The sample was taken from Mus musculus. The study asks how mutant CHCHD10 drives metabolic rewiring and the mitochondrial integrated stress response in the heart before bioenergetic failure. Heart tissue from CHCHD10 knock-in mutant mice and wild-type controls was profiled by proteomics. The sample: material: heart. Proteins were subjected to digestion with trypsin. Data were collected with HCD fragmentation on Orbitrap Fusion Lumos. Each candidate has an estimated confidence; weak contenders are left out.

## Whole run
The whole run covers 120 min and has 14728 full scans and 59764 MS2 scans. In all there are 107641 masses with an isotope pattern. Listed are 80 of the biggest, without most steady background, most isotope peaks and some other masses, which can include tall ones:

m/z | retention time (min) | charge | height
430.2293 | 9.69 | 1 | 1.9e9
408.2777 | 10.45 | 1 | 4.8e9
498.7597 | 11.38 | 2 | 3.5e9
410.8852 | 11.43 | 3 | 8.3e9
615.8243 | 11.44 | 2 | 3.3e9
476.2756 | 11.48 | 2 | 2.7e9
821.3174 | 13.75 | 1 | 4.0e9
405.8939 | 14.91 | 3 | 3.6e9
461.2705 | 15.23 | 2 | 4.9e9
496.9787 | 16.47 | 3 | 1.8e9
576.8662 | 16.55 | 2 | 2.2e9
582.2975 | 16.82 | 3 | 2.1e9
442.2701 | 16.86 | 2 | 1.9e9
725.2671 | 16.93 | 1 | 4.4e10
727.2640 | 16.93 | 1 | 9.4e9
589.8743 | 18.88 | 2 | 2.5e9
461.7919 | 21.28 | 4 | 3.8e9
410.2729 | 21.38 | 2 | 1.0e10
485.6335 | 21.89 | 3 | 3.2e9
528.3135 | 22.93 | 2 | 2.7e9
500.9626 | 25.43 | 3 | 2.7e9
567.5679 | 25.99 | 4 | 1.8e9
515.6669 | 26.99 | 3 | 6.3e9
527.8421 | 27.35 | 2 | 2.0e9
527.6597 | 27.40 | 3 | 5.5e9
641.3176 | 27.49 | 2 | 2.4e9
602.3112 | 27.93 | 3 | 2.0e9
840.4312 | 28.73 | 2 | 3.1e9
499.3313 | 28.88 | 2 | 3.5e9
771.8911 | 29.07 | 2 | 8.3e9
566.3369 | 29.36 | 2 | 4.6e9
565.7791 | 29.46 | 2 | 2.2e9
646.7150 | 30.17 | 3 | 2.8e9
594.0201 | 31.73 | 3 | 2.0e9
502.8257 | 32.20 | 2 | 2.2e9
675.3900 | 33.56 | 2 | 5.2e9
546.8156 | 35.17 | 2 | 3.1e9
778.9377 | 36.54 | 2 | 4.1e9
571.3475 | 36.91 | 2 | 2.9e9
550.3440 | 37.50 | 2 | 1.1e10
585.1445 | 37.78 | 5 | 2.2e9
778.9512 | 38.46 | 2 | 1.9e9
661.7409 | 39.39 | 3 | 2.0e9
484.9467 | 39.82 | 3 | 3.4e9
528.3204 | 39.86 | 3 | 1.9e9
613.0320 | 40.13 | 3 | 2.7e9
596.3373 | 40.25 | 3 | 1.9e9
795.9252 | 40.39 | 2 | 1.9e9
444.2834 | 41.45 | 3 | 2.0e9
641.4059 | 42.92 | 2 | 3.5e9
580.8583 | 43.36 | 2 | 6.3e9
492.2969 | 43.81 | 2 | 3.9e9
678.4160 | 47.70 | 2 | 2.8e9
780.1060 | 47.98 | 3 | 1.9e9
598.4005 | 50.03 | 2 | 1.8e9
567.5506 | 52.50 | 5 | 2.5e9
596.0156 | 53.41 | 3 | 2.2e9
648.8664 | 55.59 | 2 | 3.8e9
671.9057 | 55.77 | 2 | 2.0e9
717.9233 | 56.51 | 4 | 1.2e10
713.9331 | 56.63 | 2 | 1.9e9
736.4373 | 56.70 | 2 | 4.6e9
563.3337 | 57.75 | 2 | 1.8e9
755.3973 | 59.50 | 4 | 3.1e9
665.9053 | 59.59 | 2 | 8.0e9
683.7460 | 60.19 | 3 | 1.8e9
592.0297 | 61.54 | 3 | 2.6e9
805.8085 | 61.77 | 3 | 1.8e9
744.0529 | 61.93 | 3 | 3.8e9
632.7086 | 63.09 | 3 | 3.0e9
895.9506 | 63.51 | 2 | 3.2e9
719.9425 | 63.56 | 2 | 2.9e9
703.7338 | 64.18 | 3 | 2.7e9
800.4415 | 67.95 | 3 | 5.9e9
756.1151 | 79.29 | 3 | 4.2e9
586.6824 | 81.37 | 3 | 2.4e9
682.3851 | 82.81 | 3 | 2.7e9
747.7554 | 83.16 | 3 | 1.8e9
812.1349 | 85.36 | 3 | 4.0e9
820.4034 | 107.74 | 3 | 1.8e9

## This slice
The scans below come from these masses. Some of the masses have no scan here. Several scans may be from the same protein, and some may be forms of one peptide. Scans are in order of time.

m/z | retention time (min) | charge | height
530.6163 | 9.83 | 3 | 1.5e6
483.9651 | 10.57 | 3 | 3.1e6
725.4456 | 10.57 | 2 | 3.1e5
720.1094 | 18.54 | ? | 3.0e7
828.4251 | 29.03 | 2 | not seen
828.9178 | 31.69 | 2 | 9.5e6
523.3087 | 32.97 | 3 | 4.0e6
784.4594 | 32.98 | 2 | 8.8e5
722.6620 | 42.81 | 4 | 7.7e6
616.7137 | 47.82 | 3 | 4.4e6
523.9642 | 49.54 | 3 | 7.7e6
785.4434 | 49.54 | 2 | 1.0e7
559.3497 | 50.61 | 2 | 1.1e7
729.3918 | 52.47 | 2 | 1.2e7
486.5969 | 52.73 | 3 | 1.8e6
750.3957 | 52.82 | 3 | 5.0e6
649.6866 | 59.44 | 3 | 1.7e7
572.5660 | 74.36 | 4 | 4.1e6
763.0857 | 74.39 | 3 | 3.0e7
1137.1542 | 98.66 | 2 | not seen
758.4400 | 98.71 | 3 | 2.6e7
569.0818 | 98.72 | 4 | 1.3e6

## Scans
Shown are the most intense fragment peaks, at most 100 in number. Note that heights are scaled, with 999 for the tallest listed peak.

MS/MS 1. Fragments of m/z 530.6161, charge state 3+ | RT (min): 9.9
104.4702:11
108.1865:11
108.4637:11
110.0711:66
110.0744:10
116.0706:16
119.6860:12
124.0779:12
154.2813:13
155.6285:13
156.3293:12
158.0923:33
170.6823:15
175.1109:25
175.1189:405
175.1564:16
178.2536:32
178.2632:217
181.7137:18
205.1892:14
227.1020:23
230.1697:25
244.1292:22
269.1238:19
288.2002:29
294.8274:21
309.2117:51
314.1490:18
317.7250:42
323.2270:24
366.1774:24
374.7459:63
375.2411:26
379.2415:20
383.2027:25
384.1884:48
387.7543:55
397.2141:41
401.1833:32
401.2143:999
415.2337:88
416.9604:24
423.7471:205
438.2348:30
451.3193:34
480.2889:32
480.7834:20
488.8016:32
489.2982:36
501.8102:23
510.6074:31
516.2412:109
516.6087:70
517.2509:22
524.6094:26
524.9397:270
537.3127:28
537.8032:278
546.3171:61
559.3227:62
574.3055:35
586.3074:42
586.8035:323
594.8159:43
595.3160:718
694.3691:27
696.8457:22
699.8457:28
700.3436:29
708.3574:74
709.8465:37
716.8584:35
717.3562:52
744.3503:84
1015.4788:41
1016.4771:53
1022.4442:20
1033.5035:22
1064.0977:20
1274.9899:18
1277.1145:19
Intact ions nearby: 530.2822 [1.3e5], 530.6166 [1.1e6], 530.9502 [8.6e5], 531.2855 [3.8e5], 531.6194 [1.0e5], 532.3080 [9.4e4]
Explained peaks:
175.1189  y(1)
401.2143  y(3)
516.2412  y(4)
744.3503  y(6)
309.2117  b(2) 2+
423.7471  b(4) 2+
480.2889  b(5) 2+
537.8032  b(6) 2+
595.3160  b(7) 2+
708.3574  b(9) 2+
158.0923  y(1)-NH3
383.2027  y(3)-H2O
384.1884  y(3)-NH3
415.2337  b(4)-NH3 2+
586.3074  b(7)-H2O 2+
586.8035  b(7)-NH3 2+
699.8457  b(9)-NH3 2+
524.6094  parent-H2O 3+
524.9397  parent-NH3 3+
227.1020  int(PE)
700.3436  b(9)-NH3 2+ M+1
Candidates, best first:
#1 [TMTpro]-RRNDLDDPER	99%
Source protein: Splicing factor 3B subunit 3 (Sf3b3, Q921M3)

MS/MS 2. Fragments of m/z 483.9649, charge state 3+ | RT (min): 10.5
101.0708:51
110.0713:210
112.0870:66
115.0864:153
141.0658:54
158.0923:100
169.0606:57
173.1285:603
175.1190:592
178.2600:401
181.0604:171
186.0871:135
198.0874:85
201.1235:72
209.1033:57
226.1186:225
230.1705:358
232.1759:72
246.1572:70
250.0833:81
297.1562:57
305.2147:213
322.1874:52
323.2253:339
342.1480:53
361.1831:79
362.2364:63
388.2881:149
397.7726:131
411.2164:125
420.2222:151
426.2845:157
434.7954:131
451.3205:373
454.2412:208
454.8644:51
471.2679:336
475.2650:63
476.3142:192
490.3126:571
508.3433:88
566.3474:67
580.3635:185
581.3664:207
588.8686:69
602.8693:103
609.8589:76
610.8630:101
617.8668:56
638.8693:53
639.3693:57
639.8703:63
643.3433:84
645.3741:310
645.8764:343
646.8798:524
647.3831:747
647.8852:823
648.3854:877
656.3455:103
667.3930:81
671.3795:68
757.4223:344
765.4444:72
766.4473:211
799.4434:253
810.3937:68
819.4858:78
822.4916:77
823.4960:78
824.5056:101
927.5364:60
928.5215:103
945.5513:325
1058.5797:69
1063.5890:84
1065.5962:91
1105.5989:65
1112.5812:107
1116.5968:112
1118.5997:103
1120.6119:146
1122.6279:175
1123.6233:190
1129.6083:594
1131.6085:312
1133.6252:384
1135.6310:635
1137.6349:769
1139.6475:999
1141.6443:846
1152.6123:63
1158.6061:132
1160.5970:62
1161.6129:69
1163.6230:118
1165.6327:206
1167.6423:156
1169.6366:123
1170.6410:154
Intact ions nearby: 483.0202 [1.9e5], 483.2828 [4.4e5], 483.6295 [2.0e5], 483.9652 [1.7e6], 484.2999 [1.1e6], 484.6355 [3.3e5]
Explained peaks:
175.1190  y(1)
246.1572  y(2)
471.2679  y(4)
656.3455  y(6)
362.2364  b(1)
397.7726  b(2) 2+
426.2845  b(3) 2+
490.3126  b(4) 2+
602.8693  b(6) 2+
158.0923  y(1)-NH3
454.2412  y(4)-NH3
101.0708  immonium Q
112.0870  immonium R-NH3
305.2147  whole tag
Candidates, best first:
#1 [TMTpro]-GK[TMTpro]GQPQAR	90%
Source protein: Ribosome-recycling factor, mitochondrial (Mrrf, Q9D6S7)

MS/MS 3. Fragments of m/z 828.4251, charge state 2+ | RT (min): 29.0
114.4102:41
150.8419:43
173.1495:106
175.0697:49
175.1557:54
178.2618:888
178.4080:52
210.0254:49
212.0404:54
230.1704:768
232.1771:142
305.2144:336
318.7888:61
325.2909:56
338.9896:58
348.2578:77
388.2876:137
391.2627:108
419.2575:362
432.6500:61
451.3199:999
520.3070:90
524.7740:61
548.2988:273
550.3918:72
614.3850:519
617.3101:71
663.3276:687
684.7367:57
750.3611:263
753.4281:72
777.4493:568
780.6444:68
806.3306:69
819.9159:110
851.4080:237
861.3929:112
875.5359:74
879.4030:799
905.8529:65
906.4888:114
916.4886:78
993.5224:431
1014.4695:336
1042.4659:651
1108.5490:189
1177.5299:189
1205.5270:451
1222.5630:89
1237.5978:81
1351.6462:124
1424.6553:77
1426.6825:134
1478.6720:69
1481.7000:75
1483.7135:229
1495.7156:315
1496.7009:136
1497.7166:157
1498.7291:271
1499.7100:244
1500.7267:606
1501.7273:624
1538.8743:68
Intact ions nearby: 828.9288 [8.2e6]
Explained peaks:
451.3199  y(1)
614.3850  y(2)
777.4493  y(3)
906.4888  y(4)
993.5224  y(5)
1108.5490  y(6)
1237.5978  y(7)
419.2575  b(1)
548.2988  b(2)
663.3276  b(3)
750.3611  b(4)
879.4030  b(5)
1042.4659  b(6)
1205.5270  b(7)
861.3929  b(5)-H2O
391.2627  a(1)
520.3070  a(2)
851.4080  a(5)
1014.4695  a(6)
1177.5299  a(7)
819.9159  parent-NH3 2+
305.2144  whole tag
Candidates, best first:
#1 [TMTpro]-NEDSEYYK[TMTpro]	99%
Source protein: Calsequestrin-2 (Casq2, O09161)

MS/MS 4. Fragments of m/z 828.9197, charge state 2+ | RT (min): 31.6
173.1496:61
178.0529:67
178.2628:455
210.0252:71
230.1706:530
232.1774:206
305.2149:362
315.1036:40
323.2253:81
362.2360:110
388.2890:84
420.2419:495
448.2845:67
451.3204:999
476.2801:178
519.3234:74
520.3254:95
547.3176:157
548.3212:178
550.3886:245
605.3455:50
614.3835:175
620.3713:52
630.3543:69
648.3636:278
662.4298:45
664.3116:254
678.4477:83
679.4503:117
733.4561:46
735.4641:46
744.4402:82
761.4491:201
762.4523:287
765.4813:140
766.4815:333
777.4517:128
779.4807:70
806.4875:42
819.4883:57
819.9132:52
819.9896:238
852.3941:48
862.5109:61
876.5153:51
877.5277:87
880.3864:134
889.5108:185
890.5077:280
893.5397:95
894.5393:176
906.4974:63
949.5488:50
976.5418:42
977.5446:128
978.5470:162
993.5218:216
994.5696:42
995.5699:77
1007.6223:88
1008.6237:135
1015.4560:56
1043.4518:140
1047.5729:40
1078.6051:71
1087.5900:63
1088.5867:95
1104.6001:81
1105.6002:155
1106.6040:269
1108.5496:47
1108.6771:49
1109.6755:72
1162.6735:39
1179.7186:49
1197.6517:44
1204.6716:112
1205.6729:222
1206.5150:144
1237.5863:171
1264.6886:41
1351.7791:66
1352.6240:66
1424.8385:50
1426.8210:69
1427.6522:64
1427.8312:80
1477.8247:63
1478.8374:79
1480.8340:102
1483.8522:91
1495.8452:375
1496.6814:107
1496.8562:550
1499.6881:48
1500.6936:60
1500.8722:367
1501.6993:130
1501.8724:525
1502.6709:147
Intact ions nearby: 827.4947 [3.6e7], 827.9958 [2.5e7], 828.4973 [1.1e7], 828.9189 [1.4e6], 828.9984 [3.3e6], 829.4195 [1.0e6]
Compared with scan 3, the neutral mass is about 0.99 Da heavier. The peaks in common include scan 3's y(1), y(2), y(3), y(4), y(5), y(6) and y(7). Moved by the same mass: that scan's b(1) to 420.2419, b(3) to 664.3116, b(5) to 880.3864, b(6) to 1043.4518, b(7) to 1206.5150.
Explained peaks:
451.3204  y(1)
614.3835  y(2)
777.4517  y(3)
906.4974  y(4)
993.5218  y(5)
1108.5496  y(6)
1237.5863  y(7)
420.2419  b(1)
664.3116  b(3)
880.3864  b(5)
1043.4518  b(6)
1206.5150  b(7)
852.3941  a(5)
1015.4560  a(6)
819.9132  parent-H2O 2+
305.2149  whole tag
Candidates, best first:
#1 [TMTpro]-N[Deamidated]EDSEYYK[TMTpro]	99%
Source protein: Calsequestrin-2 (Casq2, O09161)

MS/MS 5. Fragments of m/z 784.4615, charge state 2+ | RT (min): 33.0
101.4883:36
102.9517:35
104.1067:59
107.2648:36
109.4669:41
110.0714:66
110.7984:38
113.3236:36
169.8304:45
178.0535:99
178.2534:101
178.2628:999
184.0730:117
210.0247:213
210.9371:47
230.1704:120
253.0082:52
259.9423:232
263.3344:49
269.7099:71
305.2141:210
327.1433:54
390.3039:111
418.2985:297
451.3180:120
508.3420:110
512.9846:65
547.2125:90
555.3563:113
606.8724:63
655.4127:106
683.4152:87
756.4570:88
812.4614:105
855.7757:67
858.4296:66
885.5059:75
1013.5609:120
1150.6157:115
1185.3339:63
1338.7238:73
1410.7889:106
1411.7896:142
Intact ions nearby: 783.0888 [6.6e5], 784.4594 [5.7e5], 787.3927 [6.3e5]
Explained peaks:
451.3180  y(1)
508.3420  y(2)
655.4127  y(3)
756.4570  y(4)
885.5059  y(5)
1013.5609  y(6)
1150.6157  y(7)
418.2985  b(1)
555.3563  b(2)
683.4152  b(3)
812.4614  b(4)
390.3039  a(1)
110.0714  immonium H
305.2141  whole tag
Candidates, best first:
#1 [TMTpro]-IHQETFGK[TMTpro]	99%
Source protein: Splicing factor 3B subunit 3 (Sf3b3, Q921M3)

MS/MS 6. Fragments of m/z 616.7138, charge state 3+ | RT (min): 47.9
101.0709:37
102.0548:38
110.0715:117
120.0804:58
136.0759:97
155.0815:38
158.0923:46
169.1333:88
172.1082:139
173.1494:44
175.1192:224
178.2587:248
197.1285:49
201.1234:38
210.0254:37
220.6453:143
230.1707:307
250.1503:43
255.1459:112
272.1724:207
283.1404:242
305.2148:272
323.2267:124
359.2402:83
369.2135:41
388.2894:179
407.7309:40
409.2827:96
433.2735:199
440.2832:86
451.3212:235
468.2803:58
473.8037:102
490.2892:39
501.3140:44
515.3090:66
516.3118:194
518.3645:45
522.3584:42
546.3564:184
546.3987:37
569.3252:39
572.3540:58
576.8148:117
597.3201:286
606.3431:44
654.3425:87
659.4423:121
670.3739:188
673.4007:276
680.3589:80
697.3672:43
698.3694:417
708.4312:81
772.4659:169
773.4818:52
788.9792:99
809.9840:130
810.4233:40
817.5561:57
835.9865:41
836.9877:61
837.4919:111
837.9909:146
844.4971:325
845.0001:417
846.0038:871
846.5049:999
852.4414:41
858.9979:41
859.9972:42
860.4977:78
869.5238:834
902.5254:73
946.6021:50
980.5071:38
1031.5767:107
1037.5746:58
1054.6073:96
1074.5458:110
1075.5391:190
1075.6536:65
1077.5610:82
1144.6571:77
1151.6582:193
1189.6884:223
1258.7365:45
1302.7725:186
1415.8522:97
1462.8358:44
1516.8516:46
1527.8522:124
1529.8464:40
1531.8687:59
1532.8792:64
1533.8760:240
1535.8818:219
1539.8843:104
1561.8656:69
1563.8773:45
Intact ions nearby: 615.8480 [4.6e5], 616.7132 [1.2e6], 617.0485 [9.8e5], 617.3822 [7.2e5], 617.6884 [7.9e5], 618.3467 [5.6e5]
Explained peaks:
175.1192  y(1)
272.1724  y(2)
817.5561  y(4)
409.2827  y(4) 2+
946.6021  y(5)
473.8037  y(5) 2+
1075.6536  y(6)
1189.6884  y(7)
1302.7725  y(8)
1415.8522  y(9)
708.4312  y(9) 2+
433.2735  b(1)
546.3564  b(2)
659.4423  b(3)
773.4818  b(4)
902.5254  b(5)
1031.5767  b(6)
1144.6571  b(7)
788.9792  b(8) 2+
158.0923  y(1)-NH3
255.1459  y(2)-NH3
518.3645  a(2)
101.0709  immonium Q
102.0548  immonium E
305.2148  whole tag
Candidates, best first:
#1 [TMTpro]-QIINEELK[TMTpro]PR	99%
Source protein: Serine/threonine/tyrosine-interacting-like protein 2 (Styxl2, Q148W8)

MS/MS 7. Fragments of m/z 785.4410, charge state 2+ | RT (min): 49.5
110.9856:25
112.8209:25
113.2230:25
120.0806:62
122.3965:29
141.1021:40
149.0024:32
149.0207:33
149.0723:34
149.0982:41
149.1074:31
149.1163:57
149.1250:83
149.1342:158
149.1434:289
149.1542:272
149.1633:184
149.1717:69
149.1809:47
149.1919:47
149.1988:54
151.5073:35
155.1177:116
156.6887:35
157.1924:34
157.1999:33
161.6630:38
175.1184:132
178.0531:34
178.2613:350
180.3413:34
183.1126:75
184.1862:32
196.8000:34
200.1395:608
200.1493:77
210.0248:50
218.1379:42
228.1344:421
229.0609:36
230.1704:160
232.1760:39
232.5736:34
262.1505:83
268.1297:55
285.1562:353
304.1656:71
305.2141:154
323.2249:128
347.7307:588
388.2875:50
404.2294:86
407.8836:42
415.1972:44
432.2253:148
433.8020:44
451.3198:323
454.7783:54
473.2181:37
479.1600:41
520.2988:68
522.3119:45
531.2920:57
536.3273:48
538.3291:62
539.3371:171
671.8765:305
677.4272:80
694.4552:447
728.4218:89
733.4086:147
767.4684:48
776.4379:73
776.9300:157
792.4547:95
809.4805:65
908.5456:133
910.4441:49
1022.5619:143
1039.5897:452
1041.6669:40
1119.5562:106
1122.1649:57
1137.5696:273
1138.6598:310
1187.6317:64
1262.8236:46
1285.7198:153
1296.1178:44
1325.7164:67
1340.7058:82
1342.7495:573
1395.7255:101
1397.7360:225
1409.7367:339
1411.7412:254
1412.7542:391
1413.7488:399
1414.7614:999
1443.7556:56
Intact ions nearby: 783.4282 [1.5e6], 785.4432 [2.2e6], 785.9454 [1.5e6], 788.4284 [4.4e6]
Explained peaks:
451.3198  y(1)
694.4552  y(3)
809.4805  y(4)
908.5456  y(5)
454.7783  y(5) 2+
1039.5897  y(6)
520.2988  y(6) 2+
1138.6598  y(7)
1285.7198  y(8)
1342.7495  y(9)
671.8765  y(9) 2+
728.4218  y(10) 2+
228.1344  b(2)
285.1562  b(3)
432.2253  b(4)
531.2920  b(5)
1119.5562  b(10)
677.4272  y(3)-NH3
792.4547  y(4)-NH3
1022.5619  y(6)-NH3
1325.7164  y(9)-NH3
268.1297  b(3)-NH3
415.1972  b(4)-NH3
200.1395  a(2)
404.2294  a(4)
776.4379  parent-H2O 2+
776.9300  parent-NH3 2+
304.1656  int(GFV)
120.0806  immonium F
305.2141  whole tag
Candidates, best first:
#1 NIGFVMVDSRK[TMTpro]	99%
Source protein: Calsequestrin-2 (Casq2, O09161)

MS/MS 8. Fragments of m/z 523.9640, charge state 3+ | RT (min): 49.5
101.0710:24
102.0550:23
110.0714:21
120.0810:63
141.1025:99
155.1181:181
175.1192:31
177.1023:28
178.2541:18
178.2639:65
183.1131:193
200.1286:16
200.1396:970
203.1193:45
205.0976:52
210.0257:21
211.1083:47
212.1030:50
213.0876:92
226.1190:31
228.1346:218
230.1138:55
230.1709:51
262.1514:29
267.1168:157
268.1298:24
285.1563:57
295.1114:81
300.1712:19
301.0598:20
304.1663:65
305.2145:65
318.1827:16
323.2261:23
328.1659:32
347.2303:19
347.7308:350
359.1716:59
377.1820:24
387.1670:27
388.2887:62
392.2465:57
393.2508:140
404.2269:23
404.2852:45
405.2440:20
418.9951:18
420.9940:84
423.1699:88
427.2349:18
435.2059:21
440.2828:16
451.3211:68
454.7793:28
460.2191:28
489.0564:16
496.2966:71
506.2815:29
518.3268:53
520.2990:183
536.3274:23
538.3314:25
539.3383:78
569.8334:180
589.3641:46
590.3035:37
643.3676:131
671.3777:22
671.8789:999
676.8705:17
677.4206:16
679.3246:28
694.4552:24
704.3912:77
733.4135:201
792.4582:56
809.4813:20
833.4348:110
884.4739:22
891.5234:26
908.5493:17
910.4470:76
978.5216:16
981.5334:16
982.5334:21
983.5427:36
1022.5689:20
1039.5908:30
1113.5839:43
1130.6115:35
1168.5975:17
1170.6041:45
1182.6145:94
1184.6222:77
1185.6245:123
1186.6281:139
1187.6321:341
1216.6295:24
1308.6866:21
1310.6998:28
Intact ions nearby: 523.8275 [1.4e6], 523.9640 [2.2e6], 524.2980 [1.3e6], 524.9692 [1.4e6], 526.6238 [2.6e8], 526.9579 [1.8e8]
Same neutral mass as scan 7, at another charge and at about the same time. The peaks in common include scan 7's y(1), y(3), y(4), y(5), y(5) 2+, y(6), y(6) 2+ and y(9) 2+.
Explained peaks:
451.3211  y(1)
694.4552  y(3)
347.7308  y(3) 2+
809.4813  y(4)
405.2440  y(4) 2+
908.5493  y(5)
454.7793  y(5) 2+
1039.5908  y(6)
520.2990  y(6) 2+
569.8334  y(7) 2+
643.3676  y(8) 2+
671.8789  y(9) 2+
228.1346  b(2)
285.1563  b(3)
792.4582  y(4)-NH3
891.5234  y(5)-NH3
1022.5689  y(6)-NH3
211.1083  b(2)-NH3
268.1298  b(3)-NH3
200.1396  a(2)
177.1023  int(GF-CO)
205.0976  int(GF)
304.1663  int(GFV)
318.1827  int(IGF)
435.2059  int(GFVM)
120.0810  immonium F
305.2145  whole tag
Candidates, best first:
#1 NIGFVMVDSRK[TMTpro]	99%
Source protein: Calsequestrin-2 (Casq2, O09161)

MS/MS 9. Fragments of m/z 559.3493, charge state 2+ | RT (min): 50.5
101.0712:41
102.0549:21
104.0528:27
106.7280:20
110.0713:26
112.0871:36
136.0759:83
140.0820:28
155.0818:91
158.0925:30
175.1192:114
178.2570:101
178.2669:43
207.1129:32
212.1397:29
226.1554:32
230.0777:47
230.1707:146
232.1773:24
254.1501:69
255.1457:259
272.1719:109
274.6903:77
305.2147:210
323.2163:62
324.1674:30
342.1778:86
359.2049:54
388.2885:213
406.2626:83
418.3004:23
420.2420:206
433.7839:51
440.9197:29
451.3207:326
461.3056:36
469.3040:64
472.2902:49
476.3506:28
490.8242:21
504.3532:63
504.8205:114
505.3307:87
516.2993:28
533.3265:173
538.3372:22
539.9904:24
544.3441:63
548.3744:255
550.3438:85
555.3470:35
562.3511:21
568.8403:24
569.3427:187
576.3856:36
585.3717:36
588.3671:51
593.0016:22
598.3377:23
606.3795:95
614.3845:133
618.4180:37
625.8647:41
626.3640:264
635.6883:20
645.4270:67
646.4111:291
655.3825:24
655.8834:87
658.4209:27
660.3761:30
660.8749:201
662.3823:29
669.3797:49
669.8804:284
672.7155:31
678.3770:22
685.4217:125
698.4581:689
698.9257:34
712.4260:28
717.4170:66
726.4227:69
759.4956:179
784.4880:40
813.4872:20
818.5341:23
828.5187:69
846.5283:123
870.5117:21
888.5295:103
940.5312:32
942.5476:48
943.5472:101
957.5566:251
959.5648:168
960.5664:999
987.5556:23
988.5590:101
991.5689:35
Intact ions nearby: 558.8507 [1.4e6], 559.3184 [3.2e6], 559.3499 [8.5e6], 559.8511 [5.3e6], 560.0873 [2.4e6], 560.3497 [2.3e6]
Explained peaks:
175.1192  y(1)
272.1719  y(2)
359.2049  y(3)
472.2902  y(4)
585.3717  y(5)
698.4581  y(6)
420.2420  b(1)
533.3265  b(2)
646.4111  b(3)
759.4956  b(4)
846.5283  b(5)
158.0925  y(1)-NH3
255.1457  y(2)-NH3
342.1778  y(3)-NH3
828.5187  b(5)-H2O
505.3307  a(2)
618.4180  a(3)
818.5341  a(5)
550.3438  parent-H2O 2+
112.0871  immonium R-NH3
305.2147  whole tag
Candidates, best first:
#1 [TMTpro]-DLILSPR	99%
Source protein: Splicing factor 3B subunit 3 (Sf3b3, Q921M3)

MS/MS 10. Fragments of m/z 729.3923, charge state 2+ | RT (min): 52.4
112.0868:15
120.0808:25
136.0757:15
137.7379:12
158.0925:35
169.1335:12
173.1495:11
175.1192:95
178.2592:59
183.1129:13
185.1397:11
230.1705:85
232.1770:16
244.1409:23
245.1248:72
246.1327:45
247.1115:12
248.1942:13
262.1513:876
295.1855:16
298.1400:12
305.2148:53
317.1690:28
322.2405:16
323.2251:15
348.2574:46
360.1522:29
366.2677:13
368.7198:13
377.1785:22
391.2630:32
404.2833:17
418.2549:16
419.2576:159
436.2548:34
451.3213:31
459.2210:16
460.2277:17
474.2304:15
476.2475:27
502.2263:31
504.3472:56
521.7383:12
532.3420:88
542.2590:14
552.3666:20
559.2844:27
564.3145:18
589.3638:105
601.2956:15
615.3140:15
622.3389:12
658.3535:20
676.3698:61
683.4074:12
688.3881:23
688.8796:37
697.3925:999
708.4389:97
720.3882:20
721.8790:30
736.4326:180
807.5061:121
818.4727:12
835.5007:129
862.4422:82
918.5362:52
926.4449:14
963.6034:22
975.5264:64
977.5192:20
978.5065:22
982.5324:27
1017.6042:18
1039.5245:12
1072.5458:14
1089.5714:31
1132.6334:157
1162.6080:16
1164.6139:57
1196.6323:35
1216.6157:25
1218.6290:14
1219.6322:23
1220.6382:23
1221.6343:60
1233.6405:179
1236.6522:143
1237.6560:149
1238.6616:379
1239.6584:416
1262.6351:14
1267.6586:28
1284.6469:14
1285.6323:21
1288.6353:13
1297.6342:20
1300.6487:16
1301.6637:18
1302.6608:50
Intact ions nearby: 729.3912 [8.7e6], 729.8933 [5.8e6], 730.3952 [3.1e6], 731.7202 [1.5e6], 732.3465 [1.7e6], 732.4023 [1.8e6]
Explained peaks:
175.1192  y(1)
262.1513  y(2)
377.1785  y(3)
476.2475  y(4)
926.4449  y(8)
1039.5245  y(9)
419.2576  b(1)
532.3420  b(2)
589.3638  b(3)
736.4326  b(4)
835.5007  b(5)
982.5324  b(6)
1196.6323  b(8)
158.0925  y(1)-NH3
244.1409  y(2)-H2O
245.1248  y(2)-NH3
360.1522  y(3)-NH3
459.2210  y(4)-NH3
559.2844  y(5)-CH4SO
658.3535  y(6)-CH4SO
862.4422  y(8)-CH4SO
975.5264  y(9)-CH4SO
818.4727  b(5)-NH3
918.5362  b(6)-CH4SO
1017.6042  b(7)-CH4SO
1132.6334  b(8)-CH4SO
391.2630  a(1)
504.3472  a(2)
708.4389  a(4)
807.5061  a(5)
697.3925  parent-CH4SO 2+
720.3882  parent-H2O 2+
112.0868  immonium R-NH3
120.0808  immonium F
305.2148  whole tag
Candidates, best first:
#1 [TMTpro]-NIGFVM[Oxidation]VDSR	99%
Source protein: Calsequestrin-2 (Casq2, O09161)

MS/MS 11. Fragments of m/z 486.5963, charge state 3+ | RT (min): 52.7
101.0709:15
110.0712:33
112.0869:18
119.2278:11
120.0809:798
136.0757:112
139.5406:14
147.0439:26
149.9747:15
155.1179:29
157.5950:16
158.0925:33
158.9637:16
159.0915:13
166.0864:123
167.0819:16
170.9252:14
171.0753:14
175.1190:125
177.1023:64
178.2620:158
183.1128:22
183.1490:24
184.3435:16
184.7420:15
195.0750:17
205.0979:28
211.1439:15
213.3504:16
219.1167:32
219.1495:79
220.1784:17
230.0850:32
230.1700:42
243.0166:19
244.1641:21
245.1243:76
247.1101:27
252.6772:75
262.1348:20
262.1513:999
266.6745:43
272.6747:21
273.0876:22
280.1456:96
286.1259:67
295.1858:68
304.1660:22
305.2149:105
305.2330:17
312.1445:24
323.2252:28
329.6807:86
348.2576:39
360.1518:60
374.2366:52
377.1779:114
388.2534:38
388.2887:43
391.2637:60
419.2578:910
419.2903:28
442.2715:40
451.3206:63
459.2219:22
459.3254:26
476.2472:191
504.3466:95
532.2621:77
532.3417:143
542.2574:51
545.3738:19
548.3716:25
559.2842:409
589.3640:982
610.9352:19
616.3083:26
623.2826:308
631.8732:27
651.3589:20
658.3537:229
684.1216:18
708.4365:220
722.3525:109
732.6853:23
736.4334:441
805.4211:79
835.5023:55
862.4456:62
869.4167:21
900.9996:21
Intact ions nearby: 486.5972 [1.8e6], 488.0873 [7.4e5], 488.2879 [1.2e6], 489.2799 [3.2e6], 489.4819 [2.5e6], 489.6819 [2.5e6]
The same neutral mass as scan 10, at another charge and at about the same time. Recurring here: that scan's b(2), b(3), b(4), b(5), y(1), y(2), y(3) and y(4).
Explained peaks:
175.1190  y(1)
262.1513  y(2)
377.1779  y(3)
476.2472  y(4)
623.2826  y(5)
312.1445  y(5) 2+
722.3525  y(6)
869.4167  y(7)
419.2578  b(1)
532.3417  b(2)
589.3640  b(3)
736.4334  b(4)
835.5023  b(5)
158.0925  y(1)-NH3
245.1243  y(2)-NH3
360.1518  y(3)-NH3
459.2219  y(4)-NH3
559.2842  y(5)-CH4SO
280.1456  y(5)-CH4SO 2+
658.3537  y(6)-CH4SO
805.4211  y(7)-CH4SO
862.4456  y(8)-CH4SO
391.2637  a(1)
504.3466  a(2)
708.4365  a(4)
177.1023  int(GF-CO)
205.0979  int(GF)
219.1167  int(VM[Oxidation]-CO)
247.1101  int(VM[Oxidation])
304.1660  int(GFV)
112.0869  immonium R-NH3
120.0809  immonium F
305.2149  whole tag
Candidates, best first:
#1 [TMTpro]-NIGFVM[Oxidation]VDSR	99%
Source protein: Calsequestrin-2 (Casq2, O09161)

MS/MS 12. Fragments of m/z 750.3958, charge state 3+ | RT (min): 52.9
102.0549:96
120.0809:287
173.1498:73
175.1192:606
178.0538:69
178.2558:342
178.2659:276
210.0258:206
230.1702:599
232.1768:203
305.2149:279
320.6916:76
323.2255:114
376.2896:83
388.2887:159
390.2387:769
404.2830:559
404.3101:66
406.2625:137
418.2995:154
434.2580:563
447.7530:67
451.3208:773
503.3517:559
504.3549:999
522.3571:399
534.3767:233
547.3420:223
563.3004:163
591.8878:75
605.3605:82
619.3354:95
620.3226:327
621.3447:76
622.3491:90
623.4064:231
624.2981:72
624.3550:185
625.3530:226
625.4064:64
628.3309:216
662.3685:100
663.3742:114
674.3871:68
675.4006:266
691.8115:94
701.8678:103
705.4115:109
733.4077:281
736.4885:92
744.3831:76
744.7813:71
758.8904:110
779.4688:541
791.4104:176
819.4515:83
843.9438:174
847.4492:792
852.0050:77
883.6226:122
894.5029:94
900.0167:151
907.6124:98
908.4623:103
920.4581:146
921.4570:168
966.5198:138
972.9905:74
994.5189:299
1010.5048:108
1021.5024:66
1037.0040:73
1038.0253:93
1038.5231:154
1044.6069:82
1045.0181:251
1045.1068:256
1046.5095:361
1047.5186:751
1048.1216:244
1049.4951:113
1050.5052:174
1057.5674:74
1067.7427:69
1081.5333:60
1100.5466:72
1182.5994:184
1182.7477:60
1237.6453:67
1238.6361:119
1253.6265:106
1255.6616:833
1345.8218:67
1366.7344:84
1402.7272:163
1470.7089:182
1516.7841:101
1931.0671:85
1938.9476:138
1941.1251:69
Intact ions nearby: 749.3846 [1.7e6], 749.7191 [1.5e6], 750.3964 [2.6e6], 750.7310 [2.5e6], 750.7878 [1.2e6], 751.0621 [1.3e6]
Explained peaks:
175.1192  y(1)
779.4688  y(4)
390.2387  y(4) 2+
894.5029  y(5)
447.7530  y(5) 2+
1057.5674  y(6)
1255.6616  y(8)
628.3309  y(8) 2+
1402.7272  y(9)
701.8678  y(9) 2+
1516.7841  y(10)
758.8904  y(10) 2+
843.9438  y(12) 2+
908.4623  y(13) 2+
434.2580  b(1)
563.3004  b(2)
620.3226  b(3)
733.4077  b(4)
847.4492  b(5)
994.5189  b(6)
1470.7089  b(10)
1038.0253  b(13) 2+
1237.6453  y(8)-H2O
1238.6361  y(8)-NH3
619.3354  y(8)-H2O 2+
406.2625  a(1)
705.4115  a(4)
819.4515  a(5)
966.5198  a(6)
605.3605  int(DGK[TMTpro])
102.0549  immonium E
120.0809  immonium F
305.2149  whole tag
1038.5231  b(13) 2+ M+1
Candidates, best first:
#1 [TMTpro]-EEGLNFPTYDGK[TMTpro]DR	99%
Source protein: Calsequestrin-2 (Casq2, O09161)

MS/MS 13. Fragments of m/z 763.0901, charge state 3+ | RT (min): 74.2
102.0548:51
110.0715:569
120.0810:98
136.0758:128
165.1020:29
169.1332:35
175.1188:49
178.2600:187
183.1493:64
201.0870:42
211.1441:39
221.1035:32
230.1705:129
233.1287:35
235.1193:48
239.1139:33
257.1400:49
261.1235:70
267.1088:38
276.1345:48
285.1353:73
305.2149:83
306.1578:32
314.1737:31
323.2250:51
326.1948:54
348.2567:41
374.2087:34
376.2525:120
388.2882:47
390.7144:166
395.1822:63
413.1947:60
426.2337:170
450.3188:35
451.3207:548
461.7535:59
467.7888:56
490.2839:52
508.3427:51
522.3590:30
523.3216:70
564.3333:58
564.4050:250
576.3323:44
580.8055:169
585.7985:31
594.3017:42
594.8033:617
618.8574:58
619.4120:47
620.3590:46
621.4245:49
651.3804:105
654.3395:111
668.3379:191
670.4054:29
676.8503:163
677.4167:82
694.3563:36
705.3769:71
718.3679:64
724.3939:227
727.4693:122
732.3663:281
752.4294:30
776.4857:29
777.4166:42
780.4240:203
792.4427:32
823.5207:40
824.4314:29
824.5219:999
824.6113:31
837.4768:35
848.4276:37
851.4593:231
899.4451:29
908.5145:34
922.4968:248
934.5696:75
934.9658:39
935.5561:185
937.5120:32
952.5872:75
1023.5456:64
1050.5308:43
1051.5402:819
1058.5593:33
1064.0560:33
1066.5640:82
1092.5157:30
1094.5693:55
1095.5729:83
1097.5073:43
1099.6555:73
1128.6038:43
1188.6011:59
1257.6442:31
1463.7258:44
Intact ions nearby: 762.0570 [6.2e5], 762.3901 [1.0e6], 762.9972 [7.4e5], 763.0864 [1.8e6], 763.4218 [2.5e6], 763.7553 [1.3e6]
Explained peaks:
451.3207  y(1)
564.4050  y(2)
727.4693  y(3)
824.5219  y(4)
952.5872  y(5)
1099.6555  y(6)
618.8574  y(7) 2+
376.2525  b(1)
523.3216  b(2)
651.3804  b(3)
780.4240  b(4)
851.4593  b(5)
922.4968  b(6)
1051.5402  b(7)
1188.6011  b(8)
594.8033  b(8) 2+
668.3379  b(9) 2+
1463.7258  b(10)
732.3663  b(10) 2+
935.5561  y(5)-NH3
585.7985  b(8)-H2O 2+
348.2567  a(1)
752.4294  a(4)
1023.5456  a(7)
201.0870  int(EA)
233.1287  int(PY-CO)
239.1139  int(EH-CO)
257.1400  int(HF-CO)
261.1235  int(PY)
267.1088  int(EH)
276.1345  int(FQ)
285.1353  int(HF)
374.2087  int(PYI)
413.1947  int(HFQ)
102.0548  immonium E
110.0715  immonium H
120.0810  immonium F
136.0758  immonium Y
305.2149  whole tag
Candidates, best first:
#1 [TMTpro]-AFQEAAEHFQPYIK[TMTpro]	90%
Source protein: Calsequestrin-2 (Casq2, O09161)

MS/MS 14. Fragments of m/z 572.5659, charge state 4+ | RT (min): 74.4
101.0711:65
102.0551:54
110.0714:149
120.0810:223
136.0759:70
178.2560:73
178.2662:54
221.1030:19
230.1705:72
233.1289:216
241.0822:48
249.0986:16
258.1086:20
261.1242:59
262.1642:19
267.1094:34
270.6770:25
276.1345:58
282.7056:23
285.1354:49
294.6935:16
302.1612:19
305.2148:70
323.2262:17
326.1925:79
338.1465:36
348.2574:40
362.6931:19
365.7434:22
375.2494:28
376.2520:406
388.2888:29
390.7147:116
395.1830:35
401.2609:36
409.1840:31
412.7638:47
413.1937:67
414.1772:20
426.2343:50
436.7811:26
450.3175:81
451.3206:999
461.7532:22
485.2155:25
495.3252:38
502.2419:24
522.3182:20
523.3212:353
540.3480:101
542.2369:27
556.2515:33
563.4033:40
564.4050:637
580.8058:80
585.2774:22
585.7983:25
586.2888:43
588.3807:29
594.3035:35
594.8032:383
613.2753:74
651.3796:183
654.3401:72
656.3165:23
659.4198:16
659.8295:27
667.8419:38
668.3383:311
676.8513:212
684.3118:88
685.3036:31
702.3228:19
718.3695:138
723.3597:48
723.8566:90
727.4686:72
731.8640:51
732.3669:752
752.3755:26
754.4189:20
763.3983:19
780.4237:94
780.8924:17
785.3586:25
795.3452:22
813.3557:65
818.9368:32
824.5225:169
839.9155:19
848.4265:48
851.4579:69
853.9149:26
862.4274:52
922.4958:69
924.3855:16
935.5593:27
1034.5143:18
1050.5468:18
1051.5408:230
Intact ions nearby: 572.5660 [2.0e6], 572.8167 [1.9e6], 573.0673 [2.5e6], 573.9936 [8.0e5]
Same neutral mass as scan 13, at another charge and at about the same time. Shared peaks include scan 13's b(7), b(8) 2+, b(9) 2+, b(10) 2+, y(1), y(2), y(3) and y(4).
Explained peaks:
451.3206  y(1)
564.4050  y(2)
282.7056  y(2) 2+
727.4686  y(3)
824.5225  y(4)
412.7638  y(4) 2+
754.4189  y(10) 2+
818.9368  y(11) 2+
376.2520  b(1)
523.3212  b(2)
651.3796  b(3)
780.4237  b(4)
851.4579  b(5)
922.4958  b(6)
1051.5408  b(7)
594.8032  b(8) 2+
668.3383  b(9) 2+
732.3669  b(10) 2+
780.8924  b(11) 2+
862.4274  b(12) 2+
935.5593  y(5)-NH3
763.3983  b(4)-NH3
1034.5143  b(7)-NH3
585.7983  b(8)-H2O 2+
586.2888  b(8)-NH3 2+
659.8295  b(9)-NH3 2+
723.3597  b(10)-H2O 2+
723.8566  b(10)-NH3 2+
853.9149  b(12)-NH3 2+
348.2574  a(1)
495.3252  a(2)
233.1289  int(PY-CO)
249.0986  int(EH-H2O)
258.1086  int(QE)
261.1242  int(PY)
267.1094  int(EH)
276.1345  int(FQ)
285.1354  int(HF)
338.1465  int(AEH)
409.1840  int(AAEH)
413.1937  int(HFQ)
414.1772  int(EHF)
485.2155  int(AEHF)
542.2369  int(EHFQ)
101.0711  immonium Q
102.0551  immonium E
110.0714  immonium H
120.0810  immonium F
136.0759  immonium Y
305.2148  whole tag
Candidates, best first:
#1 [TMTpro]-AFQEAAEHFQPYIK[TMTpro]	99%
Source protein: Calsequestrin-2 (Casq2, O09161)

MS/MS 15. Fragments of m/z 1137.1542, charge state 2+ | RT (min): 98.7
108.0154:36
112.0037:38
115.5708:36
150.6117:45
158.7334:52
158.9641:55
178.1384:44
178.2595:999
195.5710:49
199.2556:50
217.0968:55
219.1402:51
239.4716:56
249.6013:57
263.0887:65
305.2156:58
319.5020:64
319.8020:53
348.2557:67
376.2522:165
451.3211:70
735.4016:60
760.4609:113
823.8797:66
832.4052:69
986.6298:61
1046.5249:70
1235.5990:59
Explained peaks:
451.3211  y(1)
760.4609  y(4)
986.6298  y(6)
376.2522  b(1)
832.4052  b(5)
1046.5249  b(7)
348.2557  a(1)
305.2156  whole tag
Candidates, best first:
#1 [TMTpro]-APDEDTLIQLLTHAK[TMTpro]	90%
Source protein: Peptidyl-tRNA hydrolase 2, mitochondrial (Ptrh2, Q8R2Y8)

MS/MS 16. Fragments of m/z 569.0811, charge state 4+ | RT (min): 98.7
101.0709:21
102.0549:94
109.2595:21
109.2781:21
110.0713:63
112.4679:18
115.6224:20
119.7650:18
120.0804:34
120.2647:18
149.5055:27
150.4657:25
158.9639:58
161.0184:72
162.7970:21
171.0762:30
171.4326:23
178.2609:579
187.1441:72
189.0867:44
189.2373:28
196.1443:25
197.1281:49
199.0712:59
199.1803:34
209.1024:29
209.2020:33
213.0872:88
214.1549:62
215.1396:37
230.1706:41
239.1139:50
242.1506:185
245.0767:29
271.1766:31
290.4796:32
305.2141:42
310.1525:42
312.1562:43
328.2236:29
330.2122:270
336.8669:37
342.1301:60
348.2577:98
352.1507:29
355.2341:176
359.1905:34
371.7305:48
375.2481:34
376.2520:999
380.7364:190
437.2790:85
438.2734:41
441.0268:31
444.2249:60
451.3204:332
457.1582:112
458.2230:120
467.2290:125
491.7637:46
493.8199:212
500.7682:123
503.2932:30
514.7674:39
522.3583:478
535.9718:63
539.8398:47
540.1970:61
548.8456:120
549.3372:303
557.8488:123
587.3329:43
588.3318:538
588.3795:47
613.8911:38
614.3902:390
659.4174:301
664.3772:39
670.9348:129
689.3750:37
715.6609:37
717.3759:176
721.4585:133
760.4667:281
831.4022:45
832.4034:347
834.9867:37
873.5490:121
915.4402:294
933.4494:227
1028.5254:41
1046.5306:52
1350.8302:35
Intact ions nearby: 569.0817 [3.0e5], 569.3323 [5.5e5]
The same neutral mass as scan 15, in a different charge state and at about the same time. Recurring here: that scan's b(1), b(5), b(7), y(1) and y(4).
Explained peaks:
451.3204  y(1)
522.3583  y(2)
659.4174  y(3)
330.2122  y(3) 2+
760.4667  y(4)
380.7364  y(4) 2+
873.5490  y(5)
437.2790  y(5) 2+
493.8199  y(6) 2+
557.8488  y(7) 2+
614.3902  y(8) 2+
670.9348  y(9) 2+
721.4585  y(10) 2+
376.2520  b(1)
588.3318  b(3)
717.3759  b(4)
832.4034  b(5)
933.4494  b(6)
1046.5306  b(7)
371.7305  y(4)-H2O 2+
548.8456  y(7)-H2O 2+
549.3372  y(7)-NH3 2+
834.9867  y(12)-NH3 2+
915.4402  b(6)-H2O
1028.5254  b(7)-H2O
348.2577  a(1)
187.1441  int(TL-CO)
197.1281  int(TL-H2O)
209.1024  int(HA)
213.0872  int(PD)
214.1549  int(IQ-CO)
215.1396  int(TL)
239.1139  int(TH)
242.1506  int(IQ)
245.0767  int(DE)
310.1525  int(THA)
328.2236  int(TLI)
342.1301  int(PDE)
355.2341  int(LIQ)
457.1582  int(PDED)
101.0709  immonium Q
102.0549  immonium E
110.0713  immonium H
305.2141  whole tag
Candidates, best first:
#1 [TMTpro]-APDEDTLIQLLTHAK[TMTpro]	99%
Source protein: Peptidyl-tRNA hydrolase 2, mitochondrial (Ptrh2, Q8R2Y8)

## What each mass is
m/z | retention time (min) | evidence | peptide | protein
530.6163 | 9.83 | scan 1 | [TMTpro]-RRNDLDDPER | Sf3b3
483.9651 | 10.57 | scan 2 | [TMTpro]-GK[TMTpro]GQPQAR | Mrrf
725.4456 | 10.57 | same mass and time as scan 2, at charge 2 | [TMTpro]-GK[TMTpro]GQPQAR | Mrrf
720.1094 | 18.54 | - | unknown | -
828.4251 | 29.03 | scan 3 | [TMTpro]-NEDSEYYK[TMTpro] | Casq2
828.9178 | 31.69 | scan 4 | [TMTpro]-N[Deamidated]EDSEYYK[TMTpro] | Casq2
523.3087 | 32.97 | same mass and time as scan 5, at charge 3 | [TMTpro]-IHQETFGK[TMTpro] | Sf3b3
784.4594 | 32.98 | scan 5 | [TMTpro]-IHQETFGK[TMTpro] | Sf3b3
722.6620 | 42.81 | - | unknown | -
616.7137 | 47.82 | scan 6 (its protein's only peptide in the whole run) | [TMTpro]-QIINEELK[TMTpro]PR | Styxl2 (rests on one peptide)
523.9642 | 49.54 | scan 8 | NIGFVMVDSRK[TMTpro] | Casq2
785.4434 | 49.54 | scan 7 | NIGFVMVDSRK[TMTpro] | Casq2
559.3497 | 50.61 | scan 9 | [TMTpro]-DLILSPR | Sf3b3
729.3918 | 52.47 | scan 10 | [TMTpro]-NIGFVM[Oxidation]VDSR | Casq2
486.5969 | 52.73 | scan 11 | [TMTpro]-NIGFVM[Oxidation]VDSR | Casq2
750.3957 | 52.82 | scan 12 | [TMTpro]-EEGLNFPTYDGK[TMTpro]DR | Casq2
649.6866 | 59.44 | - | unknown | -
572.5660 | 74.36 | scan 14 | [TMTpro]-AFQEAAEHFQPYIK[TMTpro] | Casq2
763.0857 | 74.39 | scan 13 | [TMTpro]-AFQEAAEHFQPYIK[TMTpro] | Casq2
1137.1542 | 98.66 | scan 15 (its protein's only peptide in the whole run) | [TMTpro]-APDEDTLIQLLTHAK[TMTpro] | Ptrh2 (rests on one peptide)
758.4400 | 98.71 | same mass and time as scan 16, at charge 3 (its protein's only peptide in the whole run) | [TMTpro]-APDEDTLIQLLTHAK[TMTpro] | Ptrh2 (rests on one peptide)
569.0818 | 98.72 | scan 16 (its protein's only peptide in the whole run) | [TMTpro]-APDEDTLIQLLTHAK[TMTpro] | Ptrh2 (rests on one peptide)

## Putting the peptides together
- Scans 1, 5 and 9: 3 peptides of Splicing factor 3B subunit 3 (Sf3b3, Q921M3). These scans cover residues 102-109, 274-283 and 912-918 of its 1217 residues.
- Scans 3, 4, 7, 8, 10, 11, 12, 13 and 14: 5 peptides of Calsequestrin-2 (Casq2, O09161). These scans cover residues 20-33, 88-98 and 173-194 of its 415 residues.